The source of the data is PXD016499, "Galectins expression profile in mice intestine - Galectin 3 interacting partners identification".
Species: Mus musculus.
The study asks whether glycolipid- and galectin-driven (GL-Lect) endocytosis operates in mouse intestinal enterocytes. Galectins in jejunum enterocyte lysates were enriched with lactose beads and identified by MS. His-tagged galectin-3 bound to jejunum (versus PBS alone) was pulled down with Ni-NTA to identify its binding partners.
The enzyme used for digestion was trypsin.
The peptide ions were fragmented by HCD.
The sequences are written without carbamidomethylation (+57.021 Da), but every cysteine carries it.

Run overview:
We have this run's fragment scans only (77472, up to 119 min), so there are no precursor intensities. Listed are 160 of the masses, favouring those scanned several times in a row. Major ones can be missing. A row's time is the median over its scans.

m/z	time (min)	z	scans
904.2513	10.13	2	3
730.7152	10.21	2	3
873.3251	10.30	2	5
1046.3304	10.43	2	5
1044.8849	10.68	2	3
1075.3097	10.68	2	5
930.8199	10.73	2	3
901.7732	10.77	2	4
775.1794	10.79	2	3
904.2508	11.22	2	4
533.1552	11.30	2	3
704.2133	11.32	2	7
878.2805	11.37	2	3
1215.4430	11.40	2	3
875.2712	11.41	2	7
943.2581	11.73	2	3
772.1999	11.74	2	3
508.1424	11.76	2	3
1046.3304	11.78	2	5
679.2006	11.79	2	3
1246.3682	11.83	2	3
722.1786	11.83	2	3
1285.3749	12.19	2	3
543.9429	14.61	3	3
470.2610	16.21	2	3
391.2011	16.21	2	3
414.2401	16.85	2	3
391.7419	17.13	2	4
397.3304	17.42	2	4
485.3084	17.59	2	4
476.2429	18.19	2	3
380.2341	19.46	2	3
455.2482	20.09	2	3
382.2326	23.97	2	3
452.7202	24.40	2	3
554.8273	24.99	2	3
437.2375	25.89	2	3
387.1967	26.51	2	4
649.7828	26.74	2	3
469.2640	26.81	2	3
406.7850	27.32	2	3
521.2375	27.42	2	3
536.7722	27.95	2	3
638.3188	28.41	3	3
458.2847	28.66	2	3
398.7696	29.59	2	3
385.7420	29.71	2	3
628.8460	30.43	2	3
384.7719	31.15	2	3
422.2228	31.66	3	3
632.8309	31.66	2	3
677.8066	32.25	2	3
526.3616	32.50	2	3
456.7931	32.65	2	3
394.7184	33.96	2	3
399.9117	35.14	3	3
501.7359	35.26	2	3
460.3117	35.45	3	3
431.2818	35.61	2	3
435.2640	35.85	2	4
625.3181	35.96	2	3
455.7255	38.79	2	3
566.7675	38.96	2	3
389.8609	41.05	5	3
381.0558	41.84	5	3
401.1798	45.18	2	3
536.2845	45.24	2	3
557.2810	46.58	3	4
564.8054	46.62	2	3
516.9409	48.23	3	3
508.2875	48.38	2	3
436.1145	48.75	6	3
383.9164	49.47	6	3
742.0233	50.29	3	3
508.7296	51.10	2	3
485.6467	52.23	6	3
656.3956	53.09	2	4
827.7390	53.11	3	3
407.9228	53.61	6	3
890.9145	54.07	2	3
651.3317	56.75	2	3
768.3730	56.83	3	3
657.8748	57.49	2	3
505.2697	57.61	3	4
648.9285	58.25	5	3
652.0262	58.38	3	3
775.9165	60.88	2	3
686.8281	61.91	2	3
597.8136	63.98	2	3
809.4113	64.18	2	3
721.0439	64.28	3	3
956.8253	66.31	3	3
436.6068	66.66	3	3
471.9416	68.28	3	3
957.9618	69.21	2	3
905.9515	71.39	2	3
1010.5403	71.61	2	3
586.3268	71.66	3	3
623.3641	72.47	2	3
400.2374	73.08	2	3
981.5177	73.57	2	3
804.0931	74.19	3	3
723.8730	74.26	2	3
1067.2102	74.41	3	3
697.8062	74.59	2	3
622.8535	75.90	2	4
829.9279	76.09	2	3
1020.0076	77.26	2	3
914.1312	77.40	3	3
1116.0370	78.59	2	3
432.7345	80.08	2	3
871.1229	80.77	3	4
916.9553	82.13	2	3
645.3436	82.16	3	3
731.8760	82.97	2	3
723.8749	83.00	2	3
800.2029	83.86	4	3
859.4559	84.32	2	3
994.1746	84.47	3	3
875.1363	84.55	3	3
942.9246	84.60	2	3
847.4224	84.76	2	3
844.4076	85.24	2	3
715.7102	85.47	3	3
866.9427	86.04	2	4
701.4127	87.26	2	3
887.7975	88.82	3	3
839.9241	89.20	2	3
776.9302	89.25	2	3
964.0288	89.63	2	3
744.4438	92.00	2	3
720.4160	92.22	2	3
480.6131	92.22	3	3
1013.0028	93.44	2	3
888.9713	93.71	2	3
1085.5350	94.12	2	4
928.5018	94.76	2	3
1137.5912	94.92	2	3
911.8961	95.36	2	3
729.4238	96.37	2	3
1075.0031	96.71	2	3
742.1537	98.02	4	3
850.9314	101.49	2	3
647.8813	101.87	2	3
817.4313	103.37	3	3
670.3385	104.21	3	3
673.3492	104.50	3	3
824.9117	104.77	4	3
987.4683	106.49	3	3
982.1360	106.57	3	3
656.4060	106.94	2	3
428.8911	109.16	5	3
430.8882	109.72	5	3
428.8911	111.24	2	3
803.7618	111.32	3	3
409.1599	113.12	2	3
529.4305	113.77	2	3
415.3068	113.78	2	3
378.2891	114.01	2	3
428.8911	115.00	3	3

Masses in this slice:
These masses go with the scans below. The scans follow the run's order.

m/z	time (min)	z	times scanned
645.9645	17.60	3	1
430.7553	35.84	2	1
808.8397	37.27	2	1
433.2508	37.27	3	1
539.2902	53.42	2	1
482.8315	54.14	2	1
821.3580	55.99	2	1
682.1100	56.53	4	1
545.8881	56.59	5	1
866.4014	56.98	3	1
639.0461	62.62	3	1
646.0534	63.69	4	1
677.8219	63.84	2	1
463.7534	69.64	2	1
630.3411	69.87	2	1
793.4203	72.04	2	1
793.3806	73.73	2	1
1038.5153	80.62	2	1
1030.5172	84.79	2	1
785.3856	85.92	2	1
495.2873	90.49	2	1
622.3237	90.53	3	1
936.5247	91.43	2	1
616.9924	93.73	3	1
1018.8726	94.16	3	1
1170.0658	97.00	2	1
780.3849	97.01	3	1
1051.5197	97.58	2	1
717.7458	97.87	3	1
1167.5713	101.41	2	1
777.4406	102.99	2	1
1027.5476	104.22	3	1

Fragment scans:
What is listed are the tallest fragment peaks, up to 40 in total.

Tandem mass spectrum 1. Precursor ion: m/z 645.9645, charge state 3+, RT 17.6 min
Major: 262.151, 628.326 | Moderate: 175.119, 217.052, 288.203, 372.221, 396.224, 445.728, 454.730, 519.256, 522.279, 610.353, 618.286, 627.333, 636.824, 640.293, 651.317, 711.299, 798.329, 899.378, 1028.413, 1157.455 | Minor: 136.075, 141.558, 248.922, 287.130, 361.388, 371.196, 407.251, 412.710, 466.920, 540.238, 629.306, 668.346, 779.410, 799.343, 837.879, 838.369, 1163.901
Marked peaks:
  175.12 y1
  262.15 y2
  540.24 y4
  711.30 y6
  798.33 y7
  899.38 y8
  1028.41 y9
  1157.46 y10
  407.25 b3
  522.28 b4
  651.32 b5
  779.41 b6
  454.73 b7^2+
  519.26 b8^2+
  837.88 b14^2+
  445.73 b7-H2O^2+
  640.29 parent-NH3^3+
  136.08 imm Y
Best hit: RLHDEKEETSGNYDSR, very strong, 99%

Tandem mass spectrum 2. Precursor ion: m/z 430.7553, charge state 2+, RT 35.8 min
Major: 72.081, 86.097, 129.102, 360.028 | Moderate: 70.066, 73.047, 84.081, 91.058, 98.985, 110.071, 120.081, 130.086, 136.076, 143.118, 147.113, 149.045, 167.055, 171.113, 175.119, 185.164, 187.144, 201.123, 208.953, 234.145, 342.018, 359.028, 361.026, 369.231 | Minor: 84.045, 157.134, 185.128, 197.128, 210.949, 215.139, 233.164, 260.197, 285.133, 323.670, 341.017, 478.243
Marked peaks:
  175.12 y1
  478.24 y4
  171.11 b2
  143.12 a2
  72.08 imm V
  86.10 imm L/I
Best hit: VAVLVM[+15.9949]GR, strong, 90%

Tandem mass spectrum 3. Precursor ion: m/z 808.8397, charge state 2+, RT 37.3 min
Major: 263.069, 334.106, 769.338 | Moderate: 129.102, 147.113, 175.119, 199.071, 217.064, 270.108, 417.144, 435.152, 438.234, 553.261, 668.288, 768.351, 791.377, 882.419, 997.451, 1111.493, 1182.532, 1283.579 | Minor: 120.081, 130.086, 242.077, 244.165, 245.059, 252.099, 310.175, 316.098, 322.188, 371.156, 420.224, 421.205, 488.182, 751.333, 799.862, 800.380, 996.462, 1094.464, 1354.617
Marked peaks:
  147.11 y1
  310.18 y2
  438.23 y3
  553.26 y4
  668.29 y5
  769.34 y6
  882.42 y7
  997.45 y8
  1111.49 y9
  1182.53 y10
  1283.58 y11
  1354.62 y12
  263.07 b2
  334.11 b3
  435.15 b4
  129.10 y1-H2O
  130.09 y1-NH3
  420.22 y3-H2O
  421.21 y3-NH3
  751.33 y6-H2O
  1094.46 y9-NH3
  199.07 b2-CH4SO
  245.06 b2-H2O
  270.11 b3-CH4SO
  316.10 b3-H2O
  371.16 b4-CH4SO
  417.14 b4-H2O
  488.18 b5-H2O
Best hit: M[+15.9949]DATANDITN[+0.9840]DQYK, very strong, 99%

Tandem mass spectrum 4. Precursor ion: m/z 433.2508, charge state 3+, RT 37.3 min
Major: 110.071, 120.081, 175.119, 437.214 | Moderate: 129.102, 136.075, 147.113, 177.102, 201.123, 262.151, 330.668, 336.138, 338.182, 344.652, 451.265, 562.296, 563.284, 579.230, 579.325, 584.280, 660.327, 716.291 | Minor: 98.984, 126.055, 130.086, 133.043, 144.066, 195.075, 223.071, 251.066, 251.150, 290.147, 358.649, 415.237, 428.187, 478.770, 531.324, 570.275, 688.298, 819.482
Marked peaks:
  147.11 y1
  819.48 y7
  478.77 y8^2+
  129.10 y1-H2O
  130.09 y1-NH3
  562.30 b5-H2O
  201.12 a2
  110.07 imm H
Best hit: LDIHTLAHHLK, strong, 90%

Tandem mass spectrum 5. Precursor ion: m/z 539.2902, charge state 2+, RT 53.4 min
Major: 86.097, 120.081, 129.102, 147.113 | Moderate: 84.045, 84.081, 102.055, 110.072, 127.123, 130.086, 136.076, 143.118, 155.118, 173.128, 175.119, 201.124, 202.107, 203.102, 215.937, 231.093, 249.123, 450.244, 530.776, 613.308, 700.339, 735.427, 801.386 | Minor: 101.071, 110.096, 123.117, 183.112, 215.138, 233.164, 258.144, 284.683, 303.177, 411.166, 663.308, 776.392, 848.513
Marked peaks:
  147.11 y1
  663.31 y5
  776.39 y6
  155.12 b1
  129.10 y1-H2O
  130.09 y1-NH3
  258.14 y2-H2O
  127.12 a1
  530.78 parent-NH3^2+
  84.05 imm E-H2O
  84.08 imm K-NH3
  86.10 imm L/I
  102.06 imm E
  120.08 imm F
Best hit: [+26.0157]-KFIWNSEK, moderate, 75%; alternatively something else, very weak, 25%

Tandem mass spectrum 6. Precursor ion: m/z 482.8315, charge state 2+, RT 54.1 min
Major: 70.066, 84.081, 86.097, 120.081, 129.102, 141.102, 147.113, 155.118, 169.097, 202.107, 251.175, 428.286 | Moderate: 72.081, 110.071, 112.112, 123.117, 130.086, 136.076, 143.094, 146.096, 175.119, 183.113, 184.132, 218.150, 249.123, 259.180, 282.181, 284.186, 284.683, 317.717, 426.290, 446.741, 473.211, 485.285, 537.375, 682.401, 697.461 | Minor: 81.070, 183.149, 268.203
Marked peaks:
  147.11 y1
  218.15 y2
  428.29 y4
  697.46 y7
  268.20 b2
  537.38 b5
  317.72 b6^2+
  129.10 y1-H2O
  130.09 y1-NH3
  251.18 b2-NH3
  112.11 a1
  282.18 int(PLA)
  70.07 imm P
  72.08 imm V
  84.08 imm K-NH3
  86.10 imm L/I
Best hit: [+26.0157]-LKGIVPLAK, moderate, 70%; alternatively something else, very weak, 30%

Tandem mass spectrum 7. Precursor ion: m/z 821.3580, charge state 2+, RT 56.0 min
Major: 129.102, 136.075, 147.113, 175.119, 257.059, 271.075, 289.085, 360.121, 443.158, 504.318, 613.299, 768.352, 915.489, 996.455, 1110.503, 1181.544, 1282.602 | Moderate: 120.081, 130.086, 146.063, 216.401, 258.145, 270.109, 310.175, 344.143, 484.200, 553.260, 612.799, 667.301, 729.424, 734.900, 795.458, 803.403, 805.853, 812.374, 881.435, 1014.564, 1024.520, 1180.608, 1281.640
Compared with scan 3, the neutral mass is about 25.04 Da heavier. Shared peaks include that scan's y1, y2 and y4.
Marked peaks:
  147.11 y1
  310.18 y2
  553.26 y4
  667.30 y5
  768.35 y6
  881.44 y7
  996.46 y8
  1110.50 y9
  1181.54 y10
  1282.60 y11
  289.09 b2
  360.12 b3
  129.10 y1-H2O
  130.09 y1-NH3
  271.08 b2-H2O
  443.16 b4-H2O
  146.06 a1
  136.08 imm Y
Best hit: [+42.0106]-MDATANDITNDQYK, moderate, 80%; alternatively something else, very weak, 20%

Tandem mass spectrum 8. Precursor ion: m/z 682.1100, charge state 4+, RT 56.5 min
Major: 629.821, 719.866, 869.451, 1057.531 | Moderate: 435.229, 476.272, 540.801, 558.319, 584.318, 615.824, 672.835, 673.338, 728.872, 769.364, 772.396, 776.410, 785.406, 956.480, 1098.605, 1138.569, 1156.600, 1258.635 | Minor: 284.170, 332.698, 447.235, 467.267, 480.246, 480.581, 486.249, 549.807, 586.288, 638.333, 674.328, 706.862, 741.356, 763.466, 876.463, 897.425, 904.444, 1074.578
Marked peaks:
  284.17 y2
  447.24 y3
  772.40 y6
  869.45 y7
  435.23 y7^2+
  956.48 y8
  1057.53 y9
  1156.60 y10
  332.70 b6^2+
  476.27 b9^2+
  1098.61 b10
  549.81 b10^2+
  1258.64 b11
  629.82 b11^2+
  728.87 b13^2+
  486.25 b13^3+
  785.41 b14^2+
  467.27 b9-H2O^2+
  540.80 b10-H2O^2+
  719.87 b13-H2O^2+
  776.41 b14-H2O^2+
  876.46 b16-H2O^2+
  586.29 int(PPEVY)
Best hit: RLLSHGVTSFCPTLVTSPPEVYHK, very strong, 99%

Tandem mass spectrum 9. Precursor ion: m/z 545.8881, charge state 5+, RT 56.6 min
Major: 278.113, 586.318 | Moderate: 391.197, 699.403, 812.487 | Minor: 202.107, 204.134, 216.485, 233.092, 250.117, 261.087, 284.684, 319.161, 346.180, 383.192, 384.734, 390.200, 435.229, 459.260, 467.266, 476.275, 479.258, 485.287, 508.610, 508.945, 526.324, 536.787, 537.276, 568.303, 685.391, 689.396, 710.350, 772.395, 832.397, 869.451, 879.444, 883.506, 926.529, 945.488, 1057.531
The same neutral mass as scan 8, in a different charge state and at about the same time. The peaks in common include scan 8's b9^2+, y6, y7, y7^2+ and y9.
Marked peaks:
  772.40 y6
  869.45 y7
  435.23 y7^2+
  1057.53 y9
  476.28 b9^2+
  467.27 b9-H2O^2+
Best hit: RLLSHGVTSFCPTLVTSPPEVYHK, weak, 60%; alternatively something else, weak, 40%
Likely interfering peptide: YNILPVADGK/2 at m/z 545.30, with y2 204.13, b2 278.11, y3 319.16, y4 390.20, b3 391.20, y6 586.32, y7 699.40, y8 812.49, y9 926.53

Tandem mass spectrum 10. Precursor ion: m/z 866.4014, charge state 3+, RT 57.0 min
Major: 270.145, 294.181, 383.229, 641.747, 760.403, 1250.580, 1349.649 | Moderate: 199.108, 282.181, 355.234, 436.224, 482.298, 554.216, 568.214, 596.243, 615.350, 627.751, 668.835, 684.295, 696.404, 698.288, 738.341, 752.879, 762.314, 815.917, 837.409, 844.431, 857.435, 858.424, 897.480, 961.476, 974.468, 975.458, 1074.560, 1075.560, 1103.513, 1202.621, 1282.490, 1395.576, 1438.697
Marked peaks:
  436.22 y4
  760.40 y7
  961.48 y9
  1074.56 y10
  1202.62 y11
  568.21 b9^2+
  1282.49 b10
  641.75 b10^2+
  1395.58 b11
  698.29 b11^2+
  762.31 b12^2+
  696.40 y7-CH4SO
  897.48 y9-CH4SO
  355.23 int(IQL)
  1075.56 y10 isotope
Best hit: DLENHHNDCFIQLSNPNIAAM[+15.9949]K, strong, 90%
Likely interfering peptide: TPALVFEHVNNTDFK/2 at m/z 866.44, with b2 199.11, b3 270.15, y2 294.18, b4 383.23, b5 482.30, y6 738.34, y7 837.41, y8 974.47, y9 1103.51, y10 1250.58, y11 1349.65, b13 1438.70

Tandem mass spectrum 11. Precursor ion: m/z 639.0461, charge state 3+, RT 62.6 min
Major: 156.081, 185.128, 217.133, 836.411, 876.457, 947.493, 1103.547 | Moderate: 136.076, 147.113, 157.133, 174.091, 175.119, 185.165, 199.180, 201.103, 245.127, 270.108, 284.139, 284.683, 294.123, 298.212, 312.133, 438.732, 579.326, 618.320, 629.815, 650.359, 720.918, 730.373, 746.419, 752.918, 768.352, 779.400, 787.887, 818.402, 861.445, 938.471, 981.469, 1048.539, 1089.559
Marked peaks:
  147.11 y1
  752.92 y14^2+
  185.13 b2
  298.21 b3
  746.42 y7-NH3
  720.92 y14-CH4SO^2+
  157.13 a2
Best hit: ALLLPGHHLVTVM[+15.9949]LSGIK, weak, 60%; alternatively something else, weak, 40%

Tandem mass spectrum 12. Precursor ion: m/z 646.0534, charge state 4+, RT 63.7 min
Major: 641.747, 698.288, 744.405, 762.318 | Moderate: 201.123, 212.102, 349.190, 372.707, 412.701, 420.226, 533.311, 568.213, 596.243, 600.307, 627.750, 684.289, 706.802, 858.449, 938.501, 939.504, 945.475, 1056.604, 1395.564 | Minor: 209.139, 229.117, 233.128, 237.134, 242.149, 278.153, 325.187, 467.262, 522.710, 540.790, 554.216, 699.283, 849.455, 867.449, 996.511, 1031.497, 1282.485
Compared with scan 10, this peptide measures about 16.00 Da lighter. The peaks in common include that scan's b9^2+, b10, b10^2+, b11, b11^2+ and b12^2+. Shifted by that mass: that scan's y4 to 420.23, y7 to 744.41, y9 to 945.48.
Marked peaks:
  278.15 y2
  349.19 y3
  420.23 y4
  533.31 y5
  744.41 y7
  372.71 y7^2+
  858.45 y8
  945.48 y9
  229.12 b2
  568.21 b9^2+
  1282.49 b10
  641.75 b10^2+
  1395.56 b11
  698.29 b11^2+
  762.32 b12^2+
  201.12 a2
  212.10 int(NP)
  242.15 int(IQ)
  325.19 int(PNI)
  467.26 int(PNIAA)
Best hit: DLENHHNDCFIQLSNPNIAAMK, very strong, 99%

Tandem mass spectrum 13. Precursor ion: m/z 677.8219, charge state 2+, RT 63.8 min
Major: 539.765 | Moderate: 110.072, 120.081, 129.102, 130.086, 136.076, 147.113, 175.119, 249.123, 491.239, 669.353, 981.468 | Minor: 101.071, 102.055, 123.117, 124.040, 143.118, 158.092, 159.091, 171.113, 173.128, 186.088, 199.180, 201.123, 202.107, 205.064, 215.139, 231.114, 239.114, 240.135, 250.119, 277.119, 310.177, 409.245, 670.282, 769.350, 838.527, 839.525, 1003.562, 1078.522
Marked peaks:
  147.11 y1
  310.18 y2
  409.25 y3
  981.47 y8
  491.24 y8^2+
  1078.52 y9
  539.77 y9^2+
  277.12 b2
  129.10 y1-H2O
  130.09 y1-NH3
  102.06 a1
  249.12 a2
  173.13 int(SI-CO)
  201.12 int(SI)
  670.28 int(PPCSID)
  120.08 imm F
  136.08 imm Y
Best hit: EFPPCSIDVYK, very strong, 99%

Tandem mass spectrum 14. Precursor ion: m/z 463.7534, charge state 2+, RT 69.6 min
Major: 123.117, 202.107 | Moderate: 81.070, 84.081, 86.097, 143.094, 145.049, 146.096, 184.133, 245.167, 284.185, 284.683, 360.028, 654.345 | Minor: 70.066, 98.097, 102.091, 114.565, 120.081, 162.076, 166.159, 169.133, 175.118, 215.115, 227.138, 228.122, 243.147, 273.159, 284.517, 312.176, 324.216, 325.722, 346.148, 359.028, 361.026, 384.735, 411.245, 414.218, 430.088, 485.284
Marked peaks:
  175.12 y1
  312.18 y2
  411.25 y3
  654.35 y5
  273.16 b2
  98.10 a1
  245.17 a2
  120.08 imm F
Best hit: [+26.0157]-VFGWVHR, weak, 45%; alternatively something else, weak, 55%

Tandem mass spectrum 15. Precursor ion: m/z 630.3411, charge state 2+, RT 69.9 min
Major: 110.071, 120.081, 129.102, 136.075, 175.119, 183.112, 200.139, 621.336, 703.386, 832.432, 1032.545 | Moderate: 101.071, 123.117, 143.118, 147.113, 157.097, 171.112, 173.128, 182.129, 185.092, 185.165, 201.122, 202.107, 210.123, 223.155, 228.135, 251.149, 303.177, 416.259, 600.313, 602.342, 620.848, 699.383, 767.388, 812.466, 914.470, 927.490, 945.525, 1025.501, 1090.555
Marked peaks:
  175.12 y1
  303.18 y2
  416.26 y3
  602.34 y4
  703.39 y5
  832.43 y6
  945.53 y7
  1032.55 y8
  228.14 b2
  927.49 y7-H2O
  210.12 b2-H2O
  101.07 a1
  200.14 a2
  621.34 parent-H2O^2+
Best hit: QVSLETWLQR, very strong, 99%
Likely interfering peptide: VAYDLVYYVR/2 at m/z 630.84, with b2 171.11, y4 600.31, y5 699.38, y6 812.47, y8 1090.56

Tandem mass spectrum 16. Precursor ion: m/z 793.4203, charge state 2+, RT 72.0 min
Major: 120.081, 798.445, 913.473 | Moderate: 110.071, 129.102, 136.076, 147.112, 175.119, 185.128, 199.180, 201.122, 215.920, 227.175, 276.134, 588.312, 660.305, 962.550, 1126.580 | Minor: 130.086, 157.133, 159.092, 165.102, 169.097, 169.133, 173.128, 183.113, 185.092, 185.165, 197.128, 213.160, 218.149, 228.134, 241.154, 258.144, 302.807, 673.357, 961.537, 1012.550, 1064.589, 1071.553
Marked peaks:
  175.12 y1
  588.31 y5
  798.45 y7
  913.47 y8
  1012.55 y9
  1126.58 y10
  185.13 b2
  673.36 b6
  157.13 a2
  228.13 int(NI)
  276.13 int(FQ)
  120.08 imm F
Best hit: LAFQNVDPLGENIR, very strong, 99%

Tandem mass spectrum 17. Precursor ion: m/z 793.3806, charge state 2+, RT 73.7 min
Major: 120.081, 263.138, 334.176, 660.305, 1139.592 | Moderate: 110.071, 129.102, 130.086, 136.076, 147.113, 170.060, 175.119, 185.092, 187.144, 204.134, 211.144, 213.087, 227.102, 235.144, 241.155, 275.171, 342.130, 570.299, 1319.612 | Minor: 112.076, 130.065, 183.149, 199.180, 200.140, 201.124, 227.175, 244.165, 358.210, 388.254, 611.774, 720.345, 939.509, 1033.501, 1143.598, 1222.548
Marked peaks:
  147.11 y1
  204.13 y2
  275.17 y3
  388.25 y4
  213.09 b2
  342.13 b3
  129.10 y1-H2O
  130.09 y1-NH3
  185.09 a2
  120.08 imm F
  136.08 imm Y
Best hit: DPETGFYM[+15.9949]LQLAGK, very strong, 99%

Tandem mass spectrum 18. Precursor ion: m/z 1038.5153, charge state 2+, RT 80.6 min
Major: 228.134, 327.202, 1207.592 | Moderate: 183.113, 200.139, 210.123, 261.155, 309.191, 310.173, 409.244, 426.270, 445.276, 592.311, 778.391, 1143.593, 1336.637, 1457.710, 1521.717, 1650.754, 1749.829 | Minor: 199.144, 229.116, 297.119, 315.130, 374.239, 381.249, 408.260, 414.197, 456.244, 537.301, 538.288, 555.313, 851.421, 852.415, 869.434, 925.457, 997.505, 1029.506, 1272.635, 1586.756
Marked peaks:
  261.16 y3
  374.24 y4
  445.28 y5
  592.31 y6
  778.39 y7
  925.46 y8
  1207.59 y11
  1336.64 y12
  1521.72 y14
  1650.75 y15
  1749.83 y16
  228.13 b2
  327.20 b3
  426.27 b4
  555.31 b5
  869.43 b8
  1143.59 y11-CH4SO
  1272.64 y12-CH4SO
  1457.71 y14-CH4SO
  1586.76 y15-CH4SO
  210.12 b2-H2O
  309.19 b3-H2O
  310.17 b3-NH3
  408.26 b4-H2O
  409.24 b4-NH3
  537.30 b5-H2O
  538.29 b5-NH3
  851.42 b8-H2O
  852.42 b8-NH3
  200.14 a2
  1029.51 parent-H2O^2+
  199.14 int(VV)
  229.12 int(VE)
  297.12 int(EGQ-H2O)
  315.13 int(EGQ)
  414.20 int(VEGQ)
Best hit: QVVVEGQEPANFWM[+15.9949]ALGGK, very strong, 99%

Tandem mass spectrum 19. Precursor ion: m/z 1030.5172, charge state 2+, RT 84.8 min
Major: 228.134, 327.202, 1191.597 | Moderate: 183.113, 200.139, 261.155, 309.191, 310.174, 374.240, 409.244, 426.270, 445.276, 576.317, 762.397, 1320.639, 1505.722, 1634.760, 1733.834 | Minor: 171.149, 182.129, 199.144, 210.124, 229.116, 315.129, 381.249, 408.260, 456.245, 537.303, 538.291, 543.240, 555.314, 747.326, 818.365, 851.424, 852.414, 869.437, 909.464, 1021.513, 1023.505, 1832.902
Relative to scan 18, the neutral mass is about 16.00 Da lighter. Shared peaks include scan 18's b2, b3, b4, b5, b8, y3, y4 and y5. Shifted by that mass: scan 18's y6 to 576.32, y7 to 762.40, y8 to 909.46, y11 to 1191.60, y12 to 1320.64.
Marked peaks:
  261.16 y3
  374.24 y4
  445.28 y5
  576.32 y6
  762.40 y7
  909.46 y8
  1023.51 y9
  1191.60 y11
  1320.64 y12
  1505.72 y14
  1634.76 y15
  1733.83 y16
  1832.90 y17
  228.13 b2
  327.20 b3
  426.27 b4
  555.31 b5
  869.44 b8
  210.12 b2-H2O
  309.19 b3-H2O
  310.17 b3-NH3
  408.26 b4-H2O
  409.24 b4-NH3
  537.30 b5-H2O
  538.29 b5-NH3
  851.42 b8-H2O
  852.41 b8-NH3
  200.14 a2
  1021.51 parent-H2O^2+
  171.15 int(VV-CO)
  199.14 int(VV)
  229.12 int(VE)
  315.13 int(EGQ)
  747.33 int(PANFWM)
Best hit: QVVVEGQEPANFWMALGGK, very strong, 99%

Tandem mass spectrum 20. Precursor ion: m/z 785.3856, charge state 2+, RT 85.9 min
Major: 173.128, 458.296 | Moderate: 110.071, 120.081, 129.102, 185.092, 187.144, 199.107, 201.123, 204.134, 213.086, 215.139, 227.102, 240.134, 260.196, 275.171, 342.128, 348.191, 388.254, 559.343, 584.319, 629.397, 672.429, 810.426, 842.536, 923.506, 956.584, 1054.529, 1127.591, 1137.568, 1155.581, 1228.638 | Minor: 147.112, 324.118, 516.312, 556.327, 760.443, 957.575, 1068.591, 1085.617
Relative to scan 17, this peptide measures about 15.99 Da lighter. Recurring here: scan 17's b2, b3, y1, y2, y3 and y4.
Marked peaks:
  147.11 y1
  204.13 y2
  275.17 y3
  388.25 y4
  516.31 y5
  629.40 y6
  760.44 y7
  923.51 y8
  1127.59 y10
  1228.64 y11
  213.09 b2
  342.13 b3
  129.10 y1-H2O
  324.12 b3-H2O
  185.09 a2
  120.08 imm F
Best hit: DPETGFYMLQLAGK, very strong, 99%

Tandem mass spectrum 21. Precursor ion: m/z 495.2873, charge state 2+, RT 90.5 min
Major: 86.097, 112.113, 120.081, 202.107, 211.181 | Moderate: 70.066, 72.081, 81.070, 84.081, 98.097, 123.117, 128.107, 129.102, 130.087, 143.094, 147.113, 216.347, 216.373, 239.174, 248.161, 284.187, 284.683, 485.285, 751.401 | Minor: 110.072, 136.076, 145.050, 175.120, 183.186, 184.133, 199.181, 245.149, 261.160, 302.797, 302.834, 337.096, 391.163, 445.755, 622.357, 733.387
Marked peaks:
  147.11 y1
  248.16 y2
  622.36 y5
  751.40 y6
  239.17 b2
  129.10 y1-H2O
  130.09 y1-NH3
  733.39 y6-H2O
  98.10 a1
  211.18 a2
  261.16 int(FL)
  391.16 int(ENF)
  72.08 imm V
  84.08 imm K-NH3
  86.10 imm L/I
  120.08 imm F
Best hit: [+26.0157]-VLENFLTK, moderate, 80%; alternatively something else, very weak, 20%

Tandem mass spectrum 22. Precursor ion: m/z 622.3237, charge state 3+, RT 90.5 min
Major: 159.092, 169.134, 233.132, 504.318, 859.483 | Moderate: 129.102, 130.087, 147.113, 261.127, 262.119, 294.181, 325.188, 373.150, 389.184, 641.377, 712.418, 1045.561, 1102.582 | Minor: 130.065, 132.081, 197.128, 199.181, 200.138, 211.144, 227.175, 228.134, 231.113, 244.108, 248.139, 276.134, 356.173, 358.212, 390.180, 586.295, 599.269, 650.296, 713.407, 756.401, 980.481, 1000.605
Marked peaks:
  147.11 y1
  294.18 y2
  504.32 y4
  641.38 y5
  712.42 y6
  859.48 y7
  1045.56 y8
  1102.58 y9
  261.13 b2
  389.18 b3
  650.30 b5
  129.10 y1-H2O
  130.09 y1-NH3
  197.13 b2-CH4SO
  325.19 b3-CH4SO
  586.30 b5-CH4SO
  756.40 b7-CH4SO
  233.13 a2
  200.14 int(NL-CO)
  211.14 int(PI)
  228.13 int(NL)
  244.11 int(GW)
  248.14 int(QF-CO)
  262.12 int(FN)
  276.13 int(QF)
  356.17 int(FAH)
  358.21 int(PIF)
  390.18 int(QFN)
  159.09 imm W
Best hit: M[+15.9949]LQFNLGWFAHPIFK, very strong, 99%

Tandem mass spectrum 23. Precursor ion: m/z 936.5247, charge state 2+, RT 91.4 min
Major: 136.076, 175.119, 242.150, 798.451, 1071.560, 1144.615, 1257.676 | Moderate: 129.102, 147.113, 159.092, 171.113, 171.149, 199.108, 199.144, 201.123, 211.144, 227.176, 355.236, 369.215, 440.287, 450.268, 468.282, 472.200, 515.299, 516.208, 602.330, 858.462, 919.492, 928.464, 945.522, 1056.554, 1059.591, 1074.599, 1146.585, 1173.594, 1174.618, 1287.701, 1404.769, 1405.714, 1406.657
Marked peaks:
  147.11 y1
  602.33 y5
  798.45 y7
  945.52 y8
  1144.62 y10
  1404.77 y12
  199.11 b2
  369.22 b4
  468.28 b5
  1074.60 b10
  129.10 y1-H2O
  1056.55 y9-NH3
  450.27 b5-H2O
  171.11 a2
  440.29 a5
Best hit: TPLGVFLAQFPVAQQQK, very strong, 99%

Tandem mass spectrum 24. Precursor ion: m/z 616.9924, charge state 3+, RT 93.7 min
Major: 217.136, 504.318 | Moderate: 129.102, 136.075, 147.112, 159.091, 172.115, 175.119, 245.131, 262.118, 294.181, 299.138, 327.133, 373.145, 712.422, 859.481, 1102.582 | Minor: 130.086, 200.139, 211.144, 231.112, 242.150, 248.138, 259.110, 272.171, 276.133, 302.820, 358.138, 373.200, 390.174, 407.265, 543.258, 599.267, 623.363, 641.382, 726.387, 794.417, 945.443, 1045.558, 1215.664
Against scan 22, this peptide measures about 15.99 Da lighter. Shared peaks include scan 22's y1, y2, y4, y5, y7, y8 and y9. Shifted by that mass: scan 22's b2 to 245.13.
Marked peaks:
  147.11 y1
  294.18 y2
  407.27 y3
  504.32 y4
  641.38 y5
  859.48 y7
  1045.56 y8
  1102.58 y9
  1215.66 y10
  245.13 b2
  129.10 y1-H2O
  130.09 y1-NH3
  217.14 a2
  211.14 int(PI)
  242.15 int(LQ)
  248.14 int(QF-CO)
  262.12 int(FN)
  276.13 int(QF)
  390.17 int(QFN)
  159.09 imm W
Best hit: MLQFNLGWFAHPIFK, very strong, 99%

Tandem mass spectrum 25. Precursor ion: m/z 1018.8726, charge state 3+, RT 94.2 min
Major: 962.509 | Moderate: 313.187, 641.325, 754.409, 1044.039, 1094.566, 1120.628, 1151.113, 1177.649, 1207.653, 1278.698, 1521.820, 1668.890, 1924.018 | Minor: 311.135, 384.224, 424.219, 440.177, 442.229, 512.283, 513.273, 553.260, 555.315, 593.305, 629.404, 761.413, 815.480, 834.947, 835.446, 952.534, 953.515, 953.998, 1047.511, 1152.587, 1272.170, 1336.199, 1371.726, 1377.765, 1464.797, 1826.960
Marked peaks:
  629.40 y5
  815.48 y6
  952.53 y7
  1120.63 y9
  1177.65 y10
  1278.70 y11
  1377.77 y12
  1464.80 y13
  1521.82 y14
  761.41 y14^2+
  1668.89 y15
  834.95 y15^2+
  1826.96 y17
  1924.02 y18
  962.51 y18^2+
  1044.04 y19^2+
  1094.57 y20^2+
  1151.11 y21^2+
  1207.65 y22^2+
  1272.17 y23^2+
  1336.20 y25^2+
  1371.73 y26^2+
  313.19 b3
  384.22 b4
  512.28 b6
  641.33 b7
  754.41 b8
  954.00 y18-NH3^2+
  424.22 b5-NH3
  835.45 y15^2+ isotope
Best hit: LAQAGAEILTYPSAFGSVTGPAHWEVLLR, very strong, 99%

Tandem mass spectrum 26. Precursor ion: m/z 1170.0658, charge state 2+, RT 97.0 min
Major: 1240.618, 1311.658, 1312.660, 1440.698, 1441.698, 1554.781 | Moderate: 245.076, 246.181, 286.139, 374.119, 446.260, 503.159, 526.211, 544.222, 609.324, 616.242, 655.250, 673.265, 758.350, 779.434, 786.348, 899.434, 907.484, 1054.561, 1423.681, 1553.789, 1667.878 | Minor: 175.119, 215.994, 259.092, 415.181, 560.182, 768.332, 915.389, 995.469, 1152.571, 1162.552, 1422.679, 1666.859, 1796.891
Marked peaks:
  246.18 y2
  446.26 y4
  609.32 y5
  779.43 y7
  907.48 y8
  1054.56 y9
  1240.62 y11
  1311.66 y12
  1440.70 y13
  1553.79 y14
  1666.86 y15
  286.14 b3
  415.18 b4
  544.22 b5
  673.27 b6
  786.35 b7
  899.43 b8
  1422.68 y13-H2O
  1423.68 y13-NH3
  526.21 b5-H2O
  655.25 b6-H2O
  768.33 b7-H2O
  758.35 a7
  245.08 int(DE)
  259.09 int(EE)
  374.12 int(DEE)
  503.16 int(DEEE)
  1312.66 y12 isotope
  1441.70 y13 isotope
  1554.78 y14 isotope
Best hit: GIDEEELIEAADFQGLYAEVK, very strong, 99%

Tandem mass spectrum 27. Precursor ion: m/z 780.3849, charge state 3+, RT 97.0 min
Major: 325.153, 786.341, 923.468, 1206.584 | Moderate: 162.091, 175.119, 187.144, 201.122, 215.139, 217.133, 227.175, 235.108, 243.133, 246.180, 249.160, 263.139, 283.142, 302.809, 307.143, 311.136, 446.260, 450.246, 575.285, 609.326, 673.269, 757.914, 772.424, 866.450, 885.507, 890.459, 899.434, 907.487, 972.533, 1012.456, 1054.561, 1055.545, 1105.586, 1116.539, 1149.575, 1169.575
The same neutral mass as scan 26, in a different charge state and at about the same time. Recurring here: that scan's b6, b7, b8, y2, y4, y5, y8 and y9.
Marked peaks:
  246.18 y2
  446.26 y4
  609.33 y5
  907.49 y8
  1054.56 y9
  1169.58 y10
  673.27 b6
  786.34 b7
  899.43 b8
  890.46 y8-NH3
Best hit: GIDEEELIEAADFQGLYAEVK, strong, 90%

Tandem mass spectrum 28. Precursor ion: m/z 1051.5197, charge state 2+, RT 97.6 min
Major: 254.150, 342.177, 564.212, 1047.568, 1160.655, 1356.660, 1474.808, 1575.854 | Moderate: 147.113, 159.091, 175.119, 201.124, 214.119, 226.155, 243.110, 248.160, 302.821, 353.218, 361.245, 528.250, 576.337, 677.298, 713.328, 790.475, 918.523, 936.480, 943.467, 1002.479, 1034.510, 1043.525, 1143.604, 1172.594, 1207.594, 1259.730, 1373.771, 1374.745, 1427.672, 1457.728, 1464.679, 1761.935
Marked peaks: no assignments
Best hit: unassigned

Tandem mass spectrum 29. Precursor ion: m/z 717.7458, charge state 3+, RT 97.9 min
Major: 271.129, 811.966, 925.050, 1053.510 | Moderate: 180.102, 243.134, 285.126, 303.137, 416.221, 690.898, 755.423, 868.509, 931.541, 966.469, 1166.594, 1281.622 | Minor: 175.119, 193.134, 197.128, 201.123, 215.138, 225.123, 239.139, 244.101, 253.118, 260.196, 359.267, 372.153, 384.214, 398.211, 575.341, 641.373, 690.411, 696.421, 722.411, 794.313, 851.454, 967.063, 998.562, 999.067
Marked peaks:
  175.12 y1
  641.37 y11^2+
  690.90 y12^2+
  755.42 y13^2+
  868.51 y15^2+
  925.05 y16^2+
  998.56 y17^2+
  303.14 b2
  416.22 b3
  811.97 b14^2+
  722.41 y6-NH3
  239.14 b2-CH4SO
  285.13 b2-H2O
  398.21 b3-H2O
  999.07 y17^2+ isotope
Best hit: [+42.0106]-LM[+15.9949]LLLEVISGERLPKPER, very weak, 30%; alternatively something else, moderate, 70%

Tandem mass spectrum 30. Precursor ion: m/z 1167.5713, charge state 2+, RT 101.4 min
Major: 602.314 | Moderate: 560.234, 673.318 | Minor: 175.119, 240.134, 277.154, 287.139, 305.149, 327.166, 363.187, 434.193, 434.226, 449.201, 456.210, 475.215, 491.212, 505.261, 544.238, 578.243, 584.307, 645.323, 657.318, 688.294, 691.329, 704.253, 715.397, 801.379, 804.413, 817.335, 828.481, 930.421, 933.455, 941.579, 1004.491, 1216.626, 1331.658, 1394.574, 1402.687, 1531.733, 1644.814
Marked peaks: no assignments
Best hit: not identified

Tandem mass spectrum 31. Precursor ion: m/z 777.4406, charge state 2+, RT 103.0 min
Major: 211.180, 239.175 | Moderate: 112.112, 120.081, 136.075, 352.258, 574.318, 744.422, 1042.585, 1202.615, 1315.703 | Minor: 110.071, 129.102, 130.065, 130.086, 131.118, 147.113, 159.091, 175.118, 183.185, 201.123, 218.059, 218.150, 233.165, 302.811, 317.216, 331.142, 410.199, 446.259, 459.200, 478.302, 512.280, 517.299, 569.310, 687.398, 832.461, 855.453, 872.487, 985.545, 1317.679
Marked peaks:
  147.11 y1
  218.15 y2
  317.22 y3
  446.26 y4
  517.30 y5
  574.32 y6
  687.40 y7
  744.42 y8
  872.49 y9
  1042.59 y11
  1202.62 y12
  1315.70 y13
  239.18 b2
  352.26 b3
  569.31 b5
  129.10 y1-H2O
  130.09 y1-NH3
  201.12 y2-NH3
  855.45 y9-NH3
  211.18 a2
  218.06 int(CG)
  331.14 int(LCG)
  459.20 int(CGLQ)
Best hit: [+26.0157]-VLLCGLQGLGAEVAK, strong, 85%; alternatively something else, very weak, 15%

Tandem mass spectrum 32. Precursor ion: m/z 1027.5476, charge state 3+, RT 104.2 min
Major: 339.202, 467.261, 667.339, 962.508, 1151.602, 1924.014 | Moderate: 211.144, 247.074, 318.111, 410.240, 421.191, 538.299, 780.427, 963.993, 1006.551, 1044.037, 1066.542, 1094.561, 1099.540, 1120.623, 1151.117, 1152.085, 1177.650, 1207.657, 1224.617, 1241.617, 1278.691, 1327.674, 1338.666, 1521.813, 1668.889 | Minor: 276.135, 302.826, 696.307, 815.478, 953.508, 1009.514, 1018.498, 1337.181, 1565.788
Compared with scan 25, the neutral mass is about 26.03 Da heavier. Recurring here: scan 25's y14, y15, y18, y18^2+, y19^2+, y20^2+, y21^2+ and y22^2+. Moved by the same mass: scan 25's b3 to 339.20, b4 to 410.24, b6 to 538.30, b7 to 667.34, b8 to 780.43.
Marked peaks:
  815.48 y6
  1120.62 y9
  1177.65 y10
  1278.69 y11
  1521.81 y14
  1668.89 y15
  1924.01 y18
  962.51 y18^2+
  1044.04 y19^2+
  1094.56 y20^2+
  1151.12 y21^2+
  1207.66 y22^2+
  211.14 b2
  339.20 b3
  410.24 b4
  467.26 b5
  538.30 b6
  667.34 b7
  780.43 b8
  1006.55 y8-NH3
  953.51 y18-H2O^2+
  1327.67 y25-NH3^2+
  276.14 int(AFG)
Best hit: [+26.0157]-LAQAGAEILTYPSAFGSVTGPAHWEVLLR, strong, 90%

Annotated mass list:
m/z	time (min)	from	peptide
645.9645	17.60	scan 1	RLHDEKEETSGNYDSR
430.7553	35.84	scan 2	VAVLVM[+15.9949]GR
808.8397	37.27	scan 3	M[+15.9949]DATANDITN[+0.9840]DQYK
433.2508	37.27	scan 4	LDIHTLAHHLK
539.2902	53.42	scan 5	[+26.0157]-KFIWNSEK (uncertain)
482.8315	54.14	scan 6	[+26.0157]-LKGIVPLAK (uncertain)
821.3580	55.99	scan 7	[+42.0106]-MDATANDITNDQYK (uncertain)
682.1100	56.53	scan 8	RLLSHGVTSFCPTLVTSPPEVYHK
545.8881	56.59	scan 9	RLLSHGVTSFCPTLVTSPPEVYHK (uncertain)
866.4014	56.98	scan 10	DLENHHNDCFIQLSNPNIAAM[+15.9949]K
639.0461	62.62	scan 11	ALLLPGHHLVTVM[+15.9949]LSGIK (uncertain)
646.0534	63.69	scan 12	DLENHHNDCFIQLSNPNIAAMK
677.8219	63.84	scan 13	EFPPCSIDVYK
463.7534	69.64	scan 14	[+26.0157]-VFGWVHR (only a guess)
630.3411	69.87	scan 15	QVSLETWLQR
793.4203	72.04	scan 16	LAFQNVDPLGENIR
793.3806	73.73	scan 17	DPETGFYM[+15.9949]LQLAGK
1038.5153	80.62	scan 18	QVVVEGQEPANFWM[+15.9949]ALGGK
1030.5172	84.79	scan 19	QVVVEGQEPANFWMALGGK
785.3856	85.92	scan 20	DPETGFYMLQLAGK
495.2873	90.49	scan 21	[+26.0157]-VLENFLTK (uncertain)
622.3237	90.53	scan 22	M[+15.9949]LQFNLGWFAHPIFK
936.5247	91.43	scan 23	TPLGVFLAQFPVAQQQK
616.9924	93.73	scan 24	MLQFNLGWFAHPIFK
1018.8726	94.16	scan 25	LAQAGAEILTYPSAFGSVTGPAHWEVLLR
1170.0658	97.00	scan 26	GIDEEELIEAADFQGLYAEVK
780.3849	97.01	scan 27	GIDEEELIEAADFQGLYAEVK
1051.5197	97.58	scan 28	unknown
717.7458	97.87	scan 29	[+42.0106]-LM[+15.9949]LLLEVISGERLPKPER (only a guess)
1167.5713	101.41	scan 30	unknown
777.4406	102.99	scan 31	[+26.0157]-VLLCGLQGLGAEVAK
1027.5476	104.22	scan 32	[+26.0157]-LAQAGAEILTYPSAFGSVTGPAHWEVLLR